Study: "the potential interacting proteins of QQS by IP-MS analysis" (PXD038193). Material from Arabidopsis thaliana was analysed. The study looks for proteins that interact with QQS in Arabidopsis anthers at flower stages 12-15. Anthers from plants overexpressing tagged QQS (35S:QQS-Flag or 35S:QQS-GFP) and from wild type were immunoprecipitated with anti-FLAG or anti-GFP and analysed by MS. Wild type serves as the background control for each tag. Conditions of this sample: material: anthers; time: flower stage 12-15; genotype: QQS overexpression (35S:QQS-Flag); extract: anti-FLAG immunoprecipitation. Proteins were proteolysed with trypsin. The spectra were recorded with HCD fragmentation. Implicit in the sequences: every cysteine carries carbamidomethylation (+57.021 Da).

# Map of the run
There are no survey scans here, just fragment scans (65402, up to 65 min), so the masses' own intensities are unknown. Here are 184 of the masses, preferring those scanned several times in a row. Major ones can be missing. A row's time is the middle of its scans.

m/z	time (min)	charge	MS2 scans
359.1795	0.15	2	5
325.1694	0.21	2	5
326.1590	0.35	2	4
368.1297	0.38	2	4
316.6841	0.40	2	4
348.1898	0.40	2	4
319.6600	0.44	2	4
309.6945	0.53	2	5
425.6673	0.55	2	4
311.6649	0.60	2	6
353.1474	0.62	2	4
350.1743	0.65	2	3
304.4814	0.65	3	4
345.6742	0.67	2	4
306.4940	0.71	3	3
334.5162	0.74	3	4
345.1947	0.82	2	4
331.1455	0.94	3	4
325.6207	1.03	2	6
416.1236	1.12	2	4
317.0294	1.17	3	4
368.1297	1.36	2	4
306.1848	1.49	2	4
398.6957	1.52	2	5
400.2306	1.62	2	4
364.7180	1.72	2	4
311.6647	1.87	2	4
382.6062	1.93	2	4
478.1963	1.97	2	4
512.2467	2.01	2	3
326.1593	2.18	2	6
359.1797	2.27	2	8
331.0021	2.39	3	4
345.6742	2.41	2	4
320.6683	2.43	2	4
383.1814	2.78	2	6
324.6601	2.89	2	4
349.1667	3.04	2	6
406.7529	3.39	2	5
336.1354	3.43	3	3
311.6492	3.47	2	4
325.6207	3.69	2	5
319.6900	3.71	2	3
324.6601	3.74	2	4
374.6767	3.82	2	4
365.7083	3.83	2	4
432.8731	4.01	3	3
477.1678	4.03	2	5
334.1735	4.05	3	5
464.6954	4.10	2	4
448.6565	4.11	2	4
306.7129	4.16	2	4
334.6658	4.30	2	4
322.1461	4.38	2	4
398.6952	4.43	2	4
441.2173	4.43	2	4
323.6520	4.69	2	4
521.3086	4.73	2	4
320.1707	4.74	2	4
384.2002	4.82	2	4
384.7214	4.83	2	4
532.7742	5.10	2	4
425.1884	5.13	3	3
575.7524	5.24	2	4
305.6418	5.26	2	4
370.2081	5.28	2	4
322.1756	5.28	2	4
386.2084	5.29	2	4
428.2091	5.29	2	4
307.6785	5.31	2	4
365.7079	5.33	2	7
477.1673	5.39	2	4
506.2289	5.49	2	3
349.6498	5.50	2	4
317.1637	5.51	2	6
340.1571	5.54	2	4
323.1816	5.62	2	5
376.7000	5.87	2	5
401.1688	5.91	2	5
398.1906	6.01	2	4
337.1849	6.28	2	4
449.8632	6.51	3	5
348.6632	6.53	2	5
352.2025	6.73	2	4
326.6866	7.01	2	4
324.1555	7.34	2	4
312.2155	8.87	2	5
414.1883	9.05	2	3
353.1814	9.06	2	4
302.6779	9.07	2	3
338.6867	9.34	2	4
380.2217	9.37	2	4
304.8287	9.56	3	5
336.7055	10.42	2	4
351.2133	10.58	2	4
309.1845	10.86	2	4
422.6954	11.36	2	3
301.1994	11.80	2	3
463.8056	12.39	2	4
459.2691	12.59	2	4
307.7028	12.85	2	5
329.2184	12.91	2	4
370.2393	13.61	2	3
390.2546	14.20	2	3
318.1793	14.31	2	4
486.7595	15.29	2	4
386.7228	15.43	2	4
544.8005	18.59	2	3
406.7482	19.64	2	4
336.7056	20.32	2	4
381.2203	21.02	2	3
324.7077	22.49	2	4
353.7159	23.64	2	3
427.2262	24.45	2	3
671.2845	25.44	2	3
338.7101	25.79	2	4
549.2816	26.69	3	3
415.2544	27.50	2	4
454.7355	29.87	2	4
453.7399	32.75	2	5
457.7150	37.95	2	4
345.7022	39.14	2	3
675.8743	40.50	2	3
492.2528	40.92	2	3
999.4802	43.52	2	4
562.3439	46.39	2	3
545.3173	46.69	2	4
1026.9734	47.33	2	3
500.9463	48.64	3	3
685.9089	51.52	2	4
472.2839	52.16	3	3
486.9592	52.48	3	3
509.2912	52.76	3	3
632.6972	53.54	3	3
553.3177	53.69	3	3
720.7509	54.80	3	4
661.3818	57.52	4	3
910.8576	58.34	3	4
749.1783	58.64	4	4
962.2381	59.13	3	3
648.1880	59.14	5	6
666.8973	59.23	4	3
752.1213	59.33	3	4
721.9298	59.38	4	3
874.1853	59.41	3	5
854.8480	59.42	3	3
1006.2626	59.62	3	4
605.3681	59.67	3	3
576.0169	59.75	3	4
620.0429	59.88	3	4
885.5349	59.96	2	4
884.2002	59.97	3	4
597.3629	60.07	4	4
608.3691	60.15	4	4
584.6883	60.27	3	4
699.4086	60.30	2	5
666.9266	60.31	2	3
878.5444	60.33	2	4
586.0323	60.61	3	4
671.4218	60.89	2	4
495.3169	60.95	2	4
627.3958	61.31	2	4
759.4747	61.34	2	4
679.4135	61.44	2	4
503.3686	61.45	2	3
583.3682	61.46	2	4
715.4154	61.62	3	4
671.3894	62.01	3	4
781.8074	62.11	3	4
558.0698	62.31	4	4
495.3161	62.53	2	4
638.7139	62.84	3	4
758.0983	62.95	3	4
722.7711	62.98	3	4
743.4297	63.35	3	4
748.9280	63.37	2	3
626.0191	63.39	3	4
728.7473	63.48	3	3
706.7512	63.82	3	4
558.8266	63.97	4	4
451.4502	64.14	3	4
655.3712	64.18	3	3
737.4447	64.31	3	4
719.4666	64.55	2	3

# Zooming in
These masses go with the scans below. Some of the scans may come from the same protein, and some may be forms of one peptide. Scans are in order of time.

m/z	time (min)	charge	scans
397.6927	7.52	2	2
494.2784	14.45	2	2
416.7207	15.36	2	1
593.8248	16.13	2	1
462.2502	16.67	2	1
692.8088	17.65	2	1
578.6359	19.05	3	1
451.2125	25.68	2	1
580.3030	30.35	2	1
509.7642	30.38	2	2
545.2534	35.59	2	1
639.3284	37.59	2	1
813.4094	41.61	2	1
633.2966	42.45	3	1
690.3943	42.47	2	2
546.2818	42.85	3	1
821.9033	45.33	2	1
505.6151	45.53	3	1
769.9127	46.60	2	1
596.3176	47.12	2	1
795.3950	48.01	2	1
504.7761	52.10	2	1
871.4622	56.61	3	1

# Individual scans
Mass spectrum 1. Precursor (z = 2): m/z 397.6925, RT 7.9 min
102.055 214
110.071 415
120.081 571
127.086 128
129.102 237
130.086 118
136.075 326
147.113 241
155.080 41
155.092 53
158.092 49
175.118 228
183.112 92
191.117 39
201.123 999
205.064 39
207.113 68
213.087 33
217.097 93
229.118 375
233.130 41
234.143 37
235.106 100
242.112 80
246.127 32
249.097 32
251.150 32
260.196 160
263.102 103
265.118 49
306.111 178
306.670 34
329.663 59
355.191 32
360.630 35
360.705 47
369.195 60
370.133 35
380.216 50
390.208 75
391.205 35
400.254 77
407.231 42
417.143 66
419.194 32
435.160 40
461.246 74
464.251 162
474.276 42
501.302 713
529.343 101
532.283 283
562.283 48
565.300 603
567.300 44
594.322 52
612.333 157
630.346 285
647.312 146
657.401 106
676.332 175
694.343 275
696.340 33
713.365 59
Proposed peptide: FDAASQR
Probability: 0.98
Peak assignments: F immonium at 120.081, y1-NH3 at 158.092, y1 at 175.118, a2 at 235.106, b2 at 263.102, y3 at 390.208, y4 at 461.246, y5 at 532.283, y6 at 647.312

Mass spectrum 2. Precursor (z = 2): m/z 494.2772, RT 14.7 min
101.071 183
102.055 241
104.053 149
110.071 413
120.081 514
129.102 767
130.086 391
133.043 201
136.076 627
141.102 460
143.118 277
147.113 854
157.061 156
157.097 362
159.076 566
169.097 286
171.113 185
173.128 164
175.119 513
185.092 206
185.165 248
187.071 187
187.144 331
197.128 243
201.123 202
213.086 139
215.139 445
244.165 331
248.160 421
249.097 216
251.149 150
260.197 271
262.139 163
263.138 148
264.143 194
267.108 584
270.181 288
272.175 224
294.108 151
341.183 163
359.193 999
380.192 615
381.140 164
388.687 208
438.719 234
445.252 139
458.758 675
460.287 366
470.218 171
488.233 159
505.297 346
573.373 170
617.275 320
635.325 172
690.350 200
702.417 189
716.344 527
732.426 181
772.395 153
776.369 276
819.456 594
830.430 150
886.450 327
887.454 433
Proposed peptide: APSNLGSTLK
Probability: 0.99
Peak assignments: y1-H2O at 129.102, y1-NH3 at 130.086, a2 at 141.102, y1 at 147.113, b2 at 169.097, y2 at 260.197, y9^2+ at 458.758, y5 at 505.297, y7 at 732.426, y8 at 819.456
Likely interfering peptide: VGIVEEPDK/2 at m/z 493.27, with b2 at 157.097, y2 at 262.139, b3 at 270.181, y3 at 359.193, y4 at 488.233, y5 at 617.275, y6 at 716.344, y8 at 886.450

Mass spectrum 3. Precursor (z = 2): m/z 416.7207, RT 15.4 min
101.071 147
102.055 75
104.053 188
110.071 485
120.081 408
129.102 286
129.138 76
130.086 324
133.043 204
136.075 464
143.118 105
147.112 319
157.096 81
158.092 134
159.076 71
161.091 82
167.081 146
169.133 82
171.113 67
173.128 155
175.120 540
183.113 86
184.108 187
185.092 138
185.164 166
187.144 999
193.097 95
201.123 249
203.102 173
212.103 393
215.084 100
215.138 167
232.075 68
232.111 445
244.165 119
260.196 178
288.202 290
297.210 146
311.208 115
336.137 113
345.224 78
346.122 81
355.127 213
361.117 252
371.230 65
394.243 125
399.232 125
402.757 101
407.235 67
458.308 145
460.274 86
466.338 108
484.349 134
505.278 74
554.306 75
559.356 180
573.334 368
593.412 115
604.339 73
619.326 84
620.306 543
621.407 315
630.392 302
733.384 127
Proposed peptide: CVDLVAR
Probability: 0.95
Peak assignments: a1 at 133.043, y1-NH3 at 158.092, y1 at 175.120, a2 at 232.111, y3 at 345.224, y4 at 458.308, y5 at 573.334

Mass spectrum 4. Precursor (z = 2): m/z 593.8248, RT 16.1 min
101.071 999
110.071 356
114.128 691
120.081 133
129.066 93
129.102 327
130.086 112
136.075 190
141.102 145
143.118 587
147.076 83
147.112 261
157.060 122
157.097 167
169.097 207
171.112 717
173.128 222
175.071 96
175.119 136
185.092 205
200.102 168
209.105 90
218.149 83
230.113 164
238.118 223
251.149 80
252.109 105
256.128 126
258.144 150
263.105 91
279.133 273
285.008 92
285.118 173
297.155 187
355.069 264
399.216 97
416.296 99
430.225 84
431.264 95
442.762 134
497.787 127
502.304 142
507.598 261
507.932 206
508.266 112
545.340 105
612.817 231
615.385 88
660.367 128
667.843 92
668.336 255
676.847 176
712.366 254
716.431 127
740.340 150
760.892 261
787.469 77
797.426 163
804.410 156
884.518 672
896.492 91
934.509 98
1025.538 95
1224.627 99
Proposed peptide: SSQPATLAANVK
Probability: 0.99
Peak assignments: Q immonium at 101.071, y1-H2O at 129.102, y1-NH3 at 130.086, a2 at 147.076, y1 at 147.112, b2-H2O at 157.060, b2 at 175.071, b3-H2O at 285.118, internal QPA at 297.155, y4 at 431.264, y9^2+ at 442.762, y10-H2O^2+ at 497.787, y5 at 502.304, y6 at 615.385, b7-NH3 at 668.336, y7 at 716.431, y8 at 787.469, y9 at 884.518

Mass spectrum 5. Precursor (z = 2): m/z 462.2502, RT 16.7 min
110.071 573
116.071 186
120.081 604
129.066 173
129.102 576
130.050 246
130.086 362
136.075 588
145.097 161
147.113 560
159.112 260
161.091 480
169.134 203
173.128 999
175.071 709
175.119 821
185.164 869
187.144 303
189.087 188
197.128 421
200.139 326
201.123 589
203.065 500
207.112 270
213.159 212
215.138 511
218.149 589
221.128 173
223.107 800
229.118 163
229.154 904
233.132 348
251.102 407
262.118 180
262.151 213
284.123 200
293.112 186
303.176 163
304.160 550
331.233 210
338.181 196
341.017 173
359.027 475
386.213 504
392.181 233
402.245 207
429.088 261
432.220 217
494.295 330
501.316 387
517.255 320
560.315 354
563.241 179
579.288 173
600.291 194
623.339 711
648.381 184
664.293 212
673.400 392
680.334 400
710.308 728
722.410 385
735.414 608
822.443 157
Proposed peptide: TSSFVQVR
Probability: 0.90
Peak assignments: F immonium at 120.081, a2 at 161.091, y1 at 175.119, b2 at 189.087, y3 at 402.245, y4 at 501.316, y5 at 648.381, y6 at 735.414, y7 at 822.443

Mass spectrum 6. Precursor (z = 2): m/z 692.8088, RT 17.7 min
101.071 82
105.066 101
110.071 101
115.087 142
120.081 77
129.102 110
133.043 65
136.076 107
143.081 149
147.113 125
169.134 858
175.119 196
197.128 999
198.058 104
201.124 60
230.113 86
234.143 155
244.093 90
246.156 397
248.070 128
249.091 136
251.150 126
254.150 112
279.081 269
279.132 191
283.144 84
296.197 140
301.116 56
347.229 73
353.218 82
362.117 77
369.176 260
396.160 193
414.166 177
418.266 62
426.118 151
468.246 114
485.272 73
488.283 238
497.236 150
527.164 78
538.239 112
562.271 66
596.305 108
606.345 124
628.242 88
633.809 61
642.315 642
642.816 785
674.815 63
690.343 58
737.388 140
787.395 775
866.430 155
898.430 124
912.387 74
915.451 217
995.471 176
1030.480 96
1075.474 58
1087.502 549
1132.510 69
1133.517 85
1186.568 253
Proposed peptide: AASCEEMSTALSK
Probability: 0.90
Peak assignments: a2 at 115.087, y1-H2O at 129.102, C(cam) immonium at 133.043, b2 at 143.081, y1 at 147.113, b3 at 230.113, y2 at 234.143, y3 at 347.229, y4 at 418.266, y6 at 606.345, y7 at 737.388, y8 at 866.430, y9 at 995.471

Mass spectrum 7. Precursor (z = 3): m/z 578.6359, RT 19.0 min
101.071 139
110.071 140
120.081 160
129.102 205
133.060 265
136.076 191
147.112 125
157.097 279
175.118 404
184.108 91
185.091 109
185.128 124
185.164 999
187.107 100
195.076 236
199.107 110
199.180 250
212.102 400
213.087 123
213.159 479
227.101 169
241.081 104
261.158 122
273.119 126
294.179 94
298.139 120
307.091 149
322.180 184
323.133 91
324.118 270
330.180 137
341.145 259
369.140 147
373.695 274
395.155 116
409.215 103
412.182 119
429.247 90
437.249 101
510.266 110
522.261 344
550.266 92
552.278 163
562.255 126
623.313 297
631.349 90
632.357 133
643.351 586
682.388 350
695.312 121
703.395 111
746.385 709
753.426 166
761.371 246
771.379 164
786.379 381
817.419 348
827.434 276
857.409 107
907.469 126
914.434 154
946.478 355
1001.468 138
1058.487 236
Proposed peptide: LVLGDHGSQPSPSNVAR
Probability: 0.90
Peak assignments: Q immonium at 101.071, H immonium at 110.071, y1 at 175.118, a2 at 185.164, b2 at 213.159, internal GSQ at 273.119, y6^2+ at 322.180, y6 at 643.351, y15^2+ at 761.371, b16-H2O^2+ at 771.379, y8 at 827.434, b9 at 907.469

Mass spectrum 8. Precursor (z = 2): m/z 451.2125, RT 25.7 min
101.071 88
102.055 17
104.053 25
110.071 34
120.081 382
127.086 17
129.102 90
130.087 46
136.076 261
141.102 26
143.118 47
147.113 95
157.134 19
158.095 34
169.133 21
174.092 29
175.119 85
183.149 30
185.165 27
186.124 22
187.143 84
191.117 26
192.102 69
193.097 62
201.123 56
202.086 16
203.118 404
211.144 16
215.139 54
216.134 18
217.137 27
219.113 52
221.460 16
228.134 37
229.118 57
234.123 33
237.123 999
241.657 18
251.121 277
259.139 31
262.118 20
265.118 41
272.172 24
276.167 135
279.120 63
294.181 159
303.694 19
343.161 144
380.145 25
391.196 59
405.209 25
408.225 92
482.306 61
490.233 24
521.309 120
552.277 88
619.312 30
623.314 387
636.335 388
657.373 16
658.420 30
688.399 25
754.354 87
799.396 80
Proposed peptide: FMAFETR
Probability: 0.90
Peak assignments: E immonium at 102.055, M immonium at 104.053, F immonium at 120.081, y1-NH3 at 158.095, y1 at 175.119, a2 at 251.121, y2-NH3 at 259.139, y2 at 276.167, b2 at 279.120, y3 at 405.209, y4 at 552.277, y5 at 623.314, y6 at 754.354
Likely interfering peptide: TYDLNFK/2 at m/z 450.73, with y1 at 147.113, b2 at 265.118, y2 at 294.181, b3 at 380.145, y3 at 408.225, y4 at 521.309, y5 at 636.335, y6 at 799.396

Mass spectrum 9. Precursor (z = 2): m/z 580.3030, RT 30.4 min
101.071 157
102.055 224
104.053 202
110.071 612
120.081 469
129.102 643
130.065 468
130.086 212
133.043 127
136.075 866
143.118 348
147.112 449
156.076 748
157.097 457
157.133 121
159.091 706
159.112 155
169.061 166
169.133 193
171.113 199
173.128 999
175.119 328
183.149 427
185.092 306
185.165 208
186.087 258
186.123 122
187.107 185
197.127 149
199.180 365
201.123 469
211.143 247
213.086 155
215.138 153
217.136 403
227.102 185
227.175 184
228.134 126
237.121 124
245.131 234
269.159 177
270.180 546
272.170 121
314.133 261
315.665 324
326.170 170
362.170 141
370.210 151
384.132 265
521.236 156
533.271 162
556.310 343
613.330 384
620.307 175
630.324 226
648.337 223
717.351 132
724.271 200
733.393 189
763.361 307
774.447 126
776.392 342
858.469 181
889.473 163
Proposed peptide: SPELLVMNEK
Probability: 0.90
Peak assignments: E immonium at 102.055, M immonium at 104.053, y1-H2O at 129.102, y1-NH3 at 130.086, y1 at 147.112, a2 at 157.097, b2 at 185.092, b3 at 314.133, y4 at 521.236, y5 at 620.307, y6 at 733.393

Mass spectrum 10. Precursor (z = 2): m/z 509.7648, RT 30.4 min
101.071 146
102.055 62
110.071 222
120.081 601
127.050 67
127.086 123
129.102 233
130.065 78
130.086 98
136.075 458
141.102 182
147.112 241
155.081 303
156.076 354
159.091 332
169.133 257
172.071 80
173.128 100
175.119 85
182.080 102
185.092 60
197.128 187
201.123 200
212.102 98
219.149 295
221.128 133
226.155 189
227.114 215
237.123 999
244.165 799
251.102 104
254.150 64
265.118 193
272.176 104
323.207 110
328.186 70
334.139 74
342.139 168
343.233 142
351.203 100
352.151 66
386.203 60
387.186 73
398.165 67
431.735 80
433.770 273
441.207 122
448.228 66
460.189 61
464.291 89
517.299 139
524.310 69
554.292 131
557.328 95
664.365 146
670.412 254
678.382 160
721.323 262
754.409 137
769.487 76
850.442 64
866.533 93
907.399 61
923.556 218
Proposed peptide: TYSLLVDAH
Probability: 0.99
Peak assignments: H immonium at 110.071, Y immonium at 136.075, y1 at 156.076, y4-H2O^2+ at 212.102, y2 at 227.114, a2 at 237.123, b2 at 265.118, internal LVD at 328.186, b3-H2O at 334.139, y3 at 342.139, b3 at 352.151, y4 at 441.207, y5 at 554.292, y7 at 754.409

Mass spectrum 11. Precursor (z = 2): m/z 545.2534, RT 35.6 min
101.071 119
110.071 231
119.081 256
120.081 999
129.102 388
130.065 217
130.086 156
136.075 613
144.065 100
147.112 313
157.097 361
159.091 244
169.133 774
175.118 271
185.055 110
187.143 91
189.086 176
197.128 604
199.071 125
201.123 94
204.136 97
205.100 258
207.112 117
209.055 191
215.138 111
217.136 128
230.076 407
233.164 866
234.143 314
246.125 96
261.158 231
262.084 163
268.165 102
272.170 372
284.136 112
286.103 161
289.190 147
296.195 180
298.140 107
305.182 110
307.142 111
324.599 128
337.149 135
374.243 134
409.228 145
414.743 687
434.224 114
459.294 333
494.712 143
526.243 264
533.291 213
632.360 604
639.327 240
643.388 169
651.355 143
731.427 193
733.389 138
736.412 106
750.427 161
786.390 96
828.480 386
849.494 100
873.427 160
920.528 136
Proposed peptide: DTSFLYMGR
Probability: 0.99
Peak assignments: F immonium at 120.081, Y immonium at 136.075, y1 at 175.118, a2 at 189.086, b2-H2O at 199.071, b3-H2O at 286.103, y4 at 526.243, y5 at 639.327, y6 at 786.390, y7 at 873.427
Likely interfering peptide: FLPVVVEASK/2 at m/z 544.82, with y1 at 147.112, y2 at 234.143, b2 at 261.158, y3 at 305.182, y4 at 434.224, y5 at 533.291, y6 at 632.360, y7 at 731.427, y8 at 828.480

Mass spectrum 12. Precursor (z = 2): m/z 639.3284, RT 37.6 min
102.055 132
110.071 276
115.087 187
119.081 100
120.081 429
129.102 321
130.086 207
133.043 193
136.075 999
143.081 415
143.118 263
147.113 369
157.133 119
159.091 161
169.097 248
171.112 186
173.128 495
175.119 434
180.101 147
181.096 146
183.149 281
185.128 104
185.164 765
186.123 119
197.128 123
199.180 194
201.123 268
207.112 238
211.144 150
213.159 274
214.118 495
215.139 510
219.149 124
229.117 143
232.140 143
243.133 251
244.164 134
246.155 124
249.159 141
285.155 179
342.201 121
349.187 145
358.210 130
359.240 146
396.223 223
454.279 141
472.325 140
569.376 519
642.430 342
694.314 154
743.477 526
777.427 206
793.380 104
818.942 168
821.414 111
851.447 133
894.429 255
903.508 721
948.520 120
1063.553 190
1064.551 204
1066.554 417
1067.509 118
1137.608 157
Proposed peptide: GLNVTVFEADGR
Probability: 0.90
Peak assignments: E immonium at 102.055, F immonium at 120.081, a2 at 143.118, b2 at 171.112, y1 at 175.119, y2 at 232.140, b3 at 285.155, y6 at 694.314, y7 at 793.380, y8 at 894.429

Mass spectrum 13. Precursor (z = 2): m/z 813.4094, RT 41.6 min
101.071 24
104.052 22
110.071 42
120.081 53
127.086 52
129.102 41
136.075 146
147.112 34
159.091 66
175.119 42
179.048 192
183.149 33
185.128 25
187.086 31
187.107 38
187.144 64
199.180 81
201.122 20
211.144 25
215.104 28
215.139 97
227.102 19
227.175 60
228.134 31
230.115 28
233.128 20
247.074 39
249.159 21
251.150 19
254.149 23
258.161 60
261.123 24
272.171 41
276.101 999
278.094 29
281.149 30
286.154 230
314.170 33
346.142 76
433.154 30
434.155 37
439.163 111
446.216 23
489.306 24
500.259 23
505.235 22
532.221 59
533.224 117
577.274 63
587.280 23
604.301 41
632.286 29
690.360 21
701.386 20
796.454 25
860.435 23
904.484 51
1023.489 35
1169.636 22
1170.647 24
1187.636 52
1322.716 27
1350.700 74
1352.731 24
Proposed peptide: TILPLGHGDPSVYPC
Probability: 0.45
Alternative assignments: anything else (0.55)
Peak assignments: H immonium at 110.071, Y immonium at 136.075, y1 at 179.048, internal LP-CO at 183.149, internal SV at 187.107, a2 at 187.144, internal IL-CO at 199.180, internal LP at 211.144, b2 at 215.139, internal IL at 227.175, internal YP-CO at 233.128, internal YP at 261.123, y2 at 276.101, y3 at 439.163, internal PLGHGD at 577.274, b9 at 904.484, b12-H2O at 1169.636, b12-H2O 13C at 1170.647, b12 at 1187.636, b13 at 1350.700

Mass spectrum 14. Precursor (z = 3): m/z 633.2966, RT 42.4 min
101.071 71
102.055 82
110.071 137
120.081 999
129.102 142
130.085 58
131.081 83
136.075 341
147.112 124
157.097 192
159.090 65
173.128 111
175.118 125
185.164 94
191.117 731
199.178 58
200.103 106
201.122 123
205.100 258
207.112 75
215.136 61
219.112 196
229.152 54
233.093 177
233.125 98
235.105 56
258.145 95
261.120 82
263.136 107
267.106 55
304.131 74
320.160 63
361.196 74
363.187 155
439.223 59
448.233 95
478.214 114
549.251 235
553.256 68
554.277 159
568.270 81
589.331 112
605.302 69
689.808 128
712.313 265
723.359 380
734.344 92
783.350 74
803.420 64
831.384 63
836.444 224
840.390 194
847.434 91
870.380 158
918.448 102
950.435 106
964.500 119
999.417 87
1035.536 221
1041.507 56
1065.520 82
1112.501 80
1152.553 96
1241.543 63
Proposed peptide: AFTSLHELESAYADSEK
Probability: 0.99
Peak assignments: E immonium at 102.055, H immonium at 110.071, F immonium at 120.081, y1-H2O at 129.102, y1-NH3 at 130.085, Y immonium at 136.075, y1 at 147.112, internal SL-CO at 173.128, a2 at 191.117, internal SL at 201.122, internal AY-CO at 207.112, b2 at 219.112, internal AY at 235.105, y2-H2O at 258.145, internal HE at 267.106, b3 at 320.160, y3 at 363.187, y4 at 478.214, y5 at 549.251, y12^2+ at 689.808, y6 at 712.313, y7 at 783.350, y15-H2O^2+ at 831.384, y15^2+ at 840.390, y8 at 870.380, y9 at 999.417, y10 at 1112.501, y11 at 1241.543

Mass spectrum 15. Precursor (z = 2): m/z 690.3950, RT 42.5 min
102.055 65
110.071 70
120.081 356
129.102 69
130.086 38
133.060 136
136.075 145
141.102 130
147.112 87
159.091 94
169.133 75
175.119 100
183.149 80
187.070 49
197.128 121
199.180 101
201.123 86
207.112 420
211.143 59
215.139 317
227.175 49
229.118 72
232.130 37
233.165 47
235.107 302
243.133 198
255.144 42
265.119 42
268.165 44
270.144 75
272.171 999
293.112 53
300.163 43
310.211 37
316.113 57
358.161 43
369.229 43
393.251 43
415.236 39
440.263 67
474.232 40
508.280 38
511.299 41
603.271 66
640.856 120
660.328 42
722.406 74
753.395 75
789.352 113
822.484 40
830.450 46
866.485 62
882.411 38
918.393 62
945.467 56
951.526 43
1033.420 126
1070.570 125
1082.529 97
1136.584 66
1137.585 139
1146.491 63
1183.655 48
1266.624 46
Proposed peptide: VPLGFLNQAPAPR
Probability: 0.99
Peak assignments: F immonium at 120.081, a2 at 169.133, y1 at 175.119, b2 at 197.128, y2-NH3 at 255.144, internal PLG at 268.165, y2 at 272.171, b3 at 310.211, internal PLGF at 415.236, y4 at 440.263, y5 at 511.299, y12^2+ at 640.856, y7 at 753.395, y8 at 866.485, y10 at 1070.570, y11 at 1183.655

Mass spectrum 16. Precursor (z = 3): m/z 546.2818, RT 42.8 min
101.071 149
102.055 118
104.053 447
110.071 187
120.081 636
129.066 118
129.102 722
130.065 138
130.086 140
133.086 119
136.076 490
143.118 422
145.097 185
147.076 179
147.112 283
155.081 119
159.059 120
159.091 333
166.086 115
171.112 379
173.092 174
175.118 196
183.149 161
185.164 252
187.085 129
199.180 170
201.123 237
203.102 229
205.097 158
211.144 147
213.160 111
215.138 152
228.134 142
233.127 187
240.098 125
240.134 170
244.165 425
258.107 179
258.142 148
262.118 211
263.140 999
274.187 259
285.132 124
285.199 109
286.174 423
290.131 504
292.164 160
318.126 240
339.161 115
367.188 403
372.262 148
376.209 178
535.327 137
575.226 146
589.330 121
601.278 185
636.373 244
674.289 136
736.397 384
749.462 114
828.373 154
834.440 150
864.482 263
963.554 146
Proposed peptide: MWEQVVDLTYKPK
Probability: 0.90
Peak assignments: Q immonium at 101.071, E immonium at 102.055, M immonium at 104.053, y1-H2O at 129.102, y1-NH3 at 130.086, Y immonium at 136.076, y1 at 147.112, W immonium at 159.091, y2 at 244.165, a2 at 290.131, b2 at 318.126, y3 at 372.262, y4 at 535.327, b4 at 575.226, y5 at 636.373, b5 at 674.289, y6 at 749.462, y7 at 864.482, y8 at 963.554

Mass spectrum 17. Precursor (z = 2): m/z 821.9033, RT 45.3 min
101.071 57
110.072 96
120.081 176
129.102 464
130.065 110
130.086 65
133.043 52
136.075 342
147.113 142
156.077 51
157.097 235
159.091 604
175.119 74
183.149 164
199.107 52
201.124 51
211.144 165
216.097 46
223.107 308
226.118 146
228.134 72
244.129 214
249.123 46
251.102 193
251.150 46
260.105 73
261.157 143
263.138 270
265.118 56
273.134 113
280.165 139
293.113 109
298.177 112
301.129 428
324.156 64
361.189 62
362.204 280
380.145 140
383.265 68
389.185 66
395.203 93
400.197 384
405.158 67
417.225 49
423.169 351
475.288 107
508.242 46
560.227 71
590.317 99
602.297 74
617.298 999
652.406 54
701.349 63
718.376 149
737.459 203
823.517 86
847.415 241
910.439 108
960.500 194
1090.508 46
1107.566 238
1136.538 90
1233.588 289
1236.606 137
Proposed peptide: GVSYEFLEQDITNK
Probability: 0.99
Peak assignments: Q immonium at 101.071, F immonium at 120.081, a2 at 129.102, y1-NH3 at 130.086, Y immonium at 136.075, y1 at 147.113, b2 at 157.097, b3-H2O at 226.118, b3 at 244.129, y2 at 261.157, y3 at 362.204, internal SYE at 380.145, b4-H2O at 389.185, y4 at 475.288, y5 at 590.317, y6-NH3 at 701.349, y6 at 718.376, y7 at 847.415, y8 at 960.500, y9 at 1107.566, y10 at 1236.606

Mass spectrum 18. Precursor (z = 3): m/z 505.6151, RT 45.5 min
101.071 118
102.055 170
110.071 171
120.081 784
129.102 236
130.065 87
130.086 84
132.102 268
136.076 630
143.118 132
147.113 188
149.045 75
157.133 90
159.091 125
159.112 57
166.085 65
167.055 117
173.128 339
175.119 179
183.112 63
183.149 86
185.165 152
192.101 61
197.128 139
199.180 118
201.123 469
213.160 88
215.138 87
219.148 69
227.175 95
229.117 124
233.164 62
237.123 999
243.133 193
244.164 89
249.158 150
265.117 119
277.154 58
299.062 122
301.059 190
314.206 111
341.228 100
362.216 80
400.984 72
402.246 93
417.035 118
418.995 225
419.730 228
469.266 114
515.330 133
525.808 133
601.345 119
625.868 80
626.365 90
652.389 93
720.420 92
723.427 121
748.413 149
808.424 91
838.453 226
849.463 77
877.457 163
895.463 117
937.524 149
Relative to scan 10, this peptide measures about 496.31 Da heavier. Shared peaks include that scan's b2. Shifted by that mass: scan 10's y1 to 652.389 (y5 here), y2 to 723.427 (y6 here), y3 to 838.453 (y7 here), y4 to 937.524 (y8 here).
Proposed peptide: TYSLLVDAHLINR
Probability: 0.99
Peak assignments: H immonium at 110.071, Y immonium at 136.076, y1 at 175.119, a2 at 237.123, b2 at 265.117, internal SLL at 314.206, y6^2+ at 362.216, y3 at 402.246, y7^2+ at 419.730, y8^2+ at 469.266, y4 at 515.330, y9^2+ at 525.808, y11^2+ at 625.868, y11^2+ 13C at 626.365, y5 at 652.389, y6 at 723.427, y7 at 838.453, y8 at 937.524

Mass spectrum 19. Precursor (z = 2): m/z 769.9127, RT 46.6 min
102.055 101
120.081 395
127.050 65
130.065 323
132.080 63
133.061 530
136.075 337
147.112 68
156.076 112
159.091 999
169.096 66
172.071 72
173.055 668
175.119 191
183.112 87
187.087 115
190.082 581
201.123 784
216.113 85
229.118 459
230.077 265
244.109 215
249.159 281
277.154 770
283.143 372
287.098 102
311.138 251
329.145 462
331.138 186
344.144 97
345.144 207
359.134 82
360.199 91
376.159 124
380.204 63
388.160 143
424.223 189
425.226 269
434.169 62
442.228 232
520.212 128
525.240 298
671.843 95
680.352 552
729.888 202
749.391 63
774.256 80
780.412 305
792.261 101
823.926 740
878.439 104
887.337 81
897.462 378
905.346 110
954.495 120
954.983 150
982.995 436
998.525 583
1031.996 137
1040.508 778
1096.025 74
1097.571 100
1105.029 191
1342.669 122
Proposed peptide: DNVLVPEIANEVAR
Probability: 0.90
Peak assignments: E immonium at 102.055, y1 at 175.119, b2 at 230.077, b3-H2O at 311.138, b3 at 329.145, b4-H2O at 424.223, b4 at 442.228, y9 at 998.525
Likely interfering peptide: VEDGNFSTVPLRDEFLENAR/3 at m/z 770.05, with b2 at 229.118, b3 at 344.144, y3 at 360.199, y6 at 749.391, y7 at 878.439

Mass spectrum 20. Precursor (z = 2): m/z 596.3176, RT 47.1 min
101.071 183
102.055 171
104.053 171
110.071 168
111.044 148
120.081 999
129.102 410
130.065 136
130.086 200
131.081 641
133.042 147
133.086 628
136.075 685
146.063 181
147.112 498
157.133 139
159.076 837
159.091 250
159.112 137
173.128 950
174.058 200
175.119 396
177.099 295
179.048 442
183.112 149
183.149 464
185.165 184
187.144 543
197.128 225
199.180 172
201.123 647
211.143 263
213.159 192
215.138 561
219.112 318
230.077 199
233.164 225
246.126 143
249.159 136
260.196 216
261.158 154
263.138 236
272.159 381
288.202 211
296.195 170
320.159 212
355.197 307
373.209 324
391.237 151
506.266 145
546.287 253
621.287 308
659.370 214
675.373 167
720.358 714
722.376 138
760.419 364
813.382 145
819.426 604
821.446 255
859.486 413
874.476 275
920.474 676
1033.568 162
Proposed peptide: SALTVVDDMIK
Probability: 0.99
Peak assignments: M immonium at 104.053, y1-H2O at 129.102, y1-NH3 at 130.086, a2 at 131.081, y1 at 147.112, b2 at 159.076, y2 at 260.196, b3 at 272.159, b4-H2O at 355.197, b4 at 373.209, y3 at 391.237, y4 at 506.266, y5 at 621.287, y6 at 720.358, y7 at 819.426, y8 at 920.474

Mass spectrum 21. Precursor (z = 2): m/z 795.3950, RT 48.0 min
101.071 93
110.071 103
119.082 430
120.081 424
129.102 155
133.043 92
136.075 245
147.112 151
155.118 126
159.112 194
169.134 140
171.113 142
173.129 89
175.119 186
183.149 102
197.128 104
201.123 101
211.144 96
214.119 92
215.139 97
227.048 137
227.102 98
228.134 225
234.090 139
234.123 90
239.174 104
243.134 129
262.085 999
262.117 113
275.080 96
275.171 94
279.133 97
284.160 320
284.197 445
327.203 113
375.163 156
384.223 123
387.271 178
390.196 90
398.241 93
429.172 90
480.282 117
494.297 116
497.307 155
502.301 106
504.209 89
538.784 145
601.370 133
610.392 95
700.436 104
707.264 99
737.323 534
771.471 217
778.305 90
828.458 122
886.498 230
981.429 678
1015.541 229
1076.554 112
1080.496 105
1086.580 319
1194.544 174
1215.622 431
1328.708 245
Proposed peptide: TCIEAEDAVVDVLR
Probability: 0.99
Peak assignments: C(cam) immonium at 133.043, y1 at 175.119, a2 at 234.090, b2 at 262.085, y3 at 387.271, y4 at 502.301, b4 at 504.209, y5 at 601.370, y6 at 700.436, y7 at 771.471, y8 at 886.498, y9 at 1015.541, y10 at 1086.580, y11 at 1215.622, y12 at 1328.708

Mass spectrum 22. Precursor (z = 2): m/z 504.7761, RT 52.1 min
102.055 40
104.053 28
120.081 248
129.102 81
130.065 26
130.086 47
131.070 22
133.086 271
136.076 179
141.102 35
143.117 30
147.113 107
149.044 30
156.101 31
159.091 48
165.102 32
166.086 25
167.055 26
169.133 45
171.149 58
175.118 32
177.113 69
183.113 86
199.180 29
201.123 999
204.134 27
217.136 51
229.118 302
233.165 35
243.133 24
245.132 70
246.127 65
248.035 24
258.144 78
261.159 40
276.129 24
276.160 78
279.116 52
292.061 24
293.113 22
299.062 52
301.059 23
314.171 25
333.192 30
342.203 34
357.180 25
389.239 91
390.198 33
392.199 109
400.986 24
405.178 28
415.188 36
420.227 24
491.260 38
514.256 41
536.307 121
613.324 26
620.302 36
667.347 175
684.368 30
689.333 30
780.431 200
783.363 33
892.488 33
Proposed peptide: DLLMFLEK
Probability: 0.99
Peak assignments: E immonium at 102.055, M immonium at 104.053, F immonium at 120.081, y1-H2O at 129.102, y1-NH3 at 130.086, y1 at 147.113, a2 at 201.123, internal LM-CO at 217.136, b2 at 229.118, internal FL-CO at 233.165, internal LE at 243.133, internal LM at 245.132, y2-H2O at 258.144, internal FL at 261.159, internal MF at 279.116, b3 at 342.203, y3 at 389.239, internal LMF at 392.199, y4 at 536.307, y5 at 667.347, y6 at 780.431

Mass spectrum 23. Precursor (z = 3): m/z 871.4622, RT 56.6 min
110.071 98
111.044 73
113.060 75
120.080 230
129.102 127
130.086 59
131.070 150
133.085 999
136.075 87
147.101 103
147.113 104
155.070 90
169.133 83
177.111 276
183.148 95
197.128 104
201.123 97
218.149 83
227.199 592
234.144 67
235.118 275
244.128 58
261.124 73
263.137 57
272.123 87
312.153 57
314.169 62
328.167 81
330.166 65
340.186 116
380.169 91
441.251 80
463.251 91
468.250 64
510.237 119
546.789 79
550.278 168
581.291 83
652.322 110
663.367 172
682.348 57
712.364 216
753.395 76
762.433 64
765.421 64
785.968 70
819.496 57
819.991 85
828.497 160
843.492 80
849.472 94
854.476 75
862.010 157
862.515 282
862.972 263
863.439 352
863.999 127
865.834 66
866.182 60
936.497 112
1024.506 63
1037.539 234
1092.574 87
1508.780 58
Proposed peptide: N[+0.9840]GVPVMLPTNPIELVTSSVLSTQSK
Probability: 0.95
Peak assignments: y1-H2O at 129.102, y1-NH3 at 130.086, y1 at 147.113, y2 at 234.144, a3 at 244.128, b3 at 272.123, y4 at 463.251, b5 at 468.250, y5 at 550.278, y6 at 663.367, b7 at 712.364, y7 at 762.433, y8 at 849.472, y9 at 936.497, b10 at 1024.506, y10 at 1037.539

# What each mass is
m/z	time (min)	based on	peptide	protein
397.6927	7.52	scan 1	FDAASQR	SEC10a (or a close relative)
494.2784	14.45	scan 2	APSNLGSTLK	B''BETA (or a close relative)
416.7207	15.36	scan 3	CVDLVAR	DJ1E
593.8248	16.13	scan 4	SSQPATLAANVK	SEC10a (or a close relative)
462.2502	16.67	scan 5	TSSFVQVR	SAC7
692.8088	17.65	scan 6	AASCEEMSTALSK	SEC10a (or a close relative)
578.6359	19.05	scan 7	LVLGDHGSQPSPSNVAR	SEC10a (or a close relative)
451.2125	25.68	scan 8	FMAFETR	B''BETA (or a close relative)
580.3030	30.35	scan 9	SPELLVMNEK	DJ1E
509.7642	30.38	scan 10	TYSLLVDAH	At1g26460
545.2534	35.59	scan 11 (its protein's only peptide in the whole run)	DTSFLYMGR	At1g19450 (or a close relative) (rests on one peptide)
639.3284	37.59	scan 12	GLNVTVFEADGR	PPOX2
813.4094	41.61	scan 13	TILPLGHGDPSVYPC (only a guess)	SUR1, if the peptide is right
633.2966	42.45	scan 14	AFTSLHELESAYADSEK	At1g26460
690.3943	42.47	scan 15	VPLGFLNQAPAPR	At1g26460
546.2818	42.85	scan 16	MWEQVVDLTYKPK	SAC7
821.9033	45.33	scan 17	GVSYEFLEQDITNK	GSTU7
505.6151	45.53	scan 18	TYSLLVDAHLINR	At1g26460
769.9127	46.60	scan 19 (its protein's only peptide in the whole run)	DNVLVPEIANEVAR	RNA-binding protein-like (Q9FJK5) (rests on one peptide)
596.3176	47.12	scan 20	SALTVVDDMIK	At1g26460
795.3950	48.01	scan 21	TCIEAEDAVVDVLR	SUR1
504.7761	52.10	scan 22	DLLMFLEK	GSTU7
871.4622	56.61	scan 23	N[+0.9840]GVPVMLPTNPIELVTSSVLSTQSK	PPOX2

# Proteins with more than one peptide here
- Scans 1, 4, 6 and 7: 4 peptides of Exocyst complex component SEC10a (SEC10a, X5JA13). These scans cover residues 268-274, 319-335, 519-530 and 627-639 of its 825 residues. Each could also come from a close relative.
- Scans 2 and 8: 2 peptides of Serine/threonine protein phosphatase 2A regulatory subunit B''beta (B''BETA, Q5QIT3). These scans cover residues 106-115 and 476-482 of its 536 residues. Each could also come from a close relative.
- Scans 3 and 9: 2 peptides of DJ-1 protein homolog E (DJ1E, Q9ZV19). These scans cover residues 104-110 and 298-307 of its 398 residues.
- Scans 5 and 16: 2 peptides of Phosphoinositide phosphatase SAC7 (SAC7, Q9C5G5). These scans cover residues 257-264 and 270-282 of its 597 residues.
- Scans 10, 14, 15, 18 and 20: 5 peptides of Pentatricopeptide repeat-containing protein At1g26460, mitochondrial (At1g26460, Q9FZD1). These scans cover residues 92-104, 405-421, 542-554 and 558-568 of its 630 residues.
- Scans 12 and 23: 2 peptides of Protoporphyrinogen oxidase 2, chloroplastic/mitochondrial (PPOX2, Q8S9J1). These scans cover residues 39-50 and 106-130 of its 508 residues.
- Scans 17 and 22: 2 peptides of Glutathione S-transferase U7 (GSTU7, Q9ZW24). These scans cover residues 32-45 and 134-141 of its 227 residues.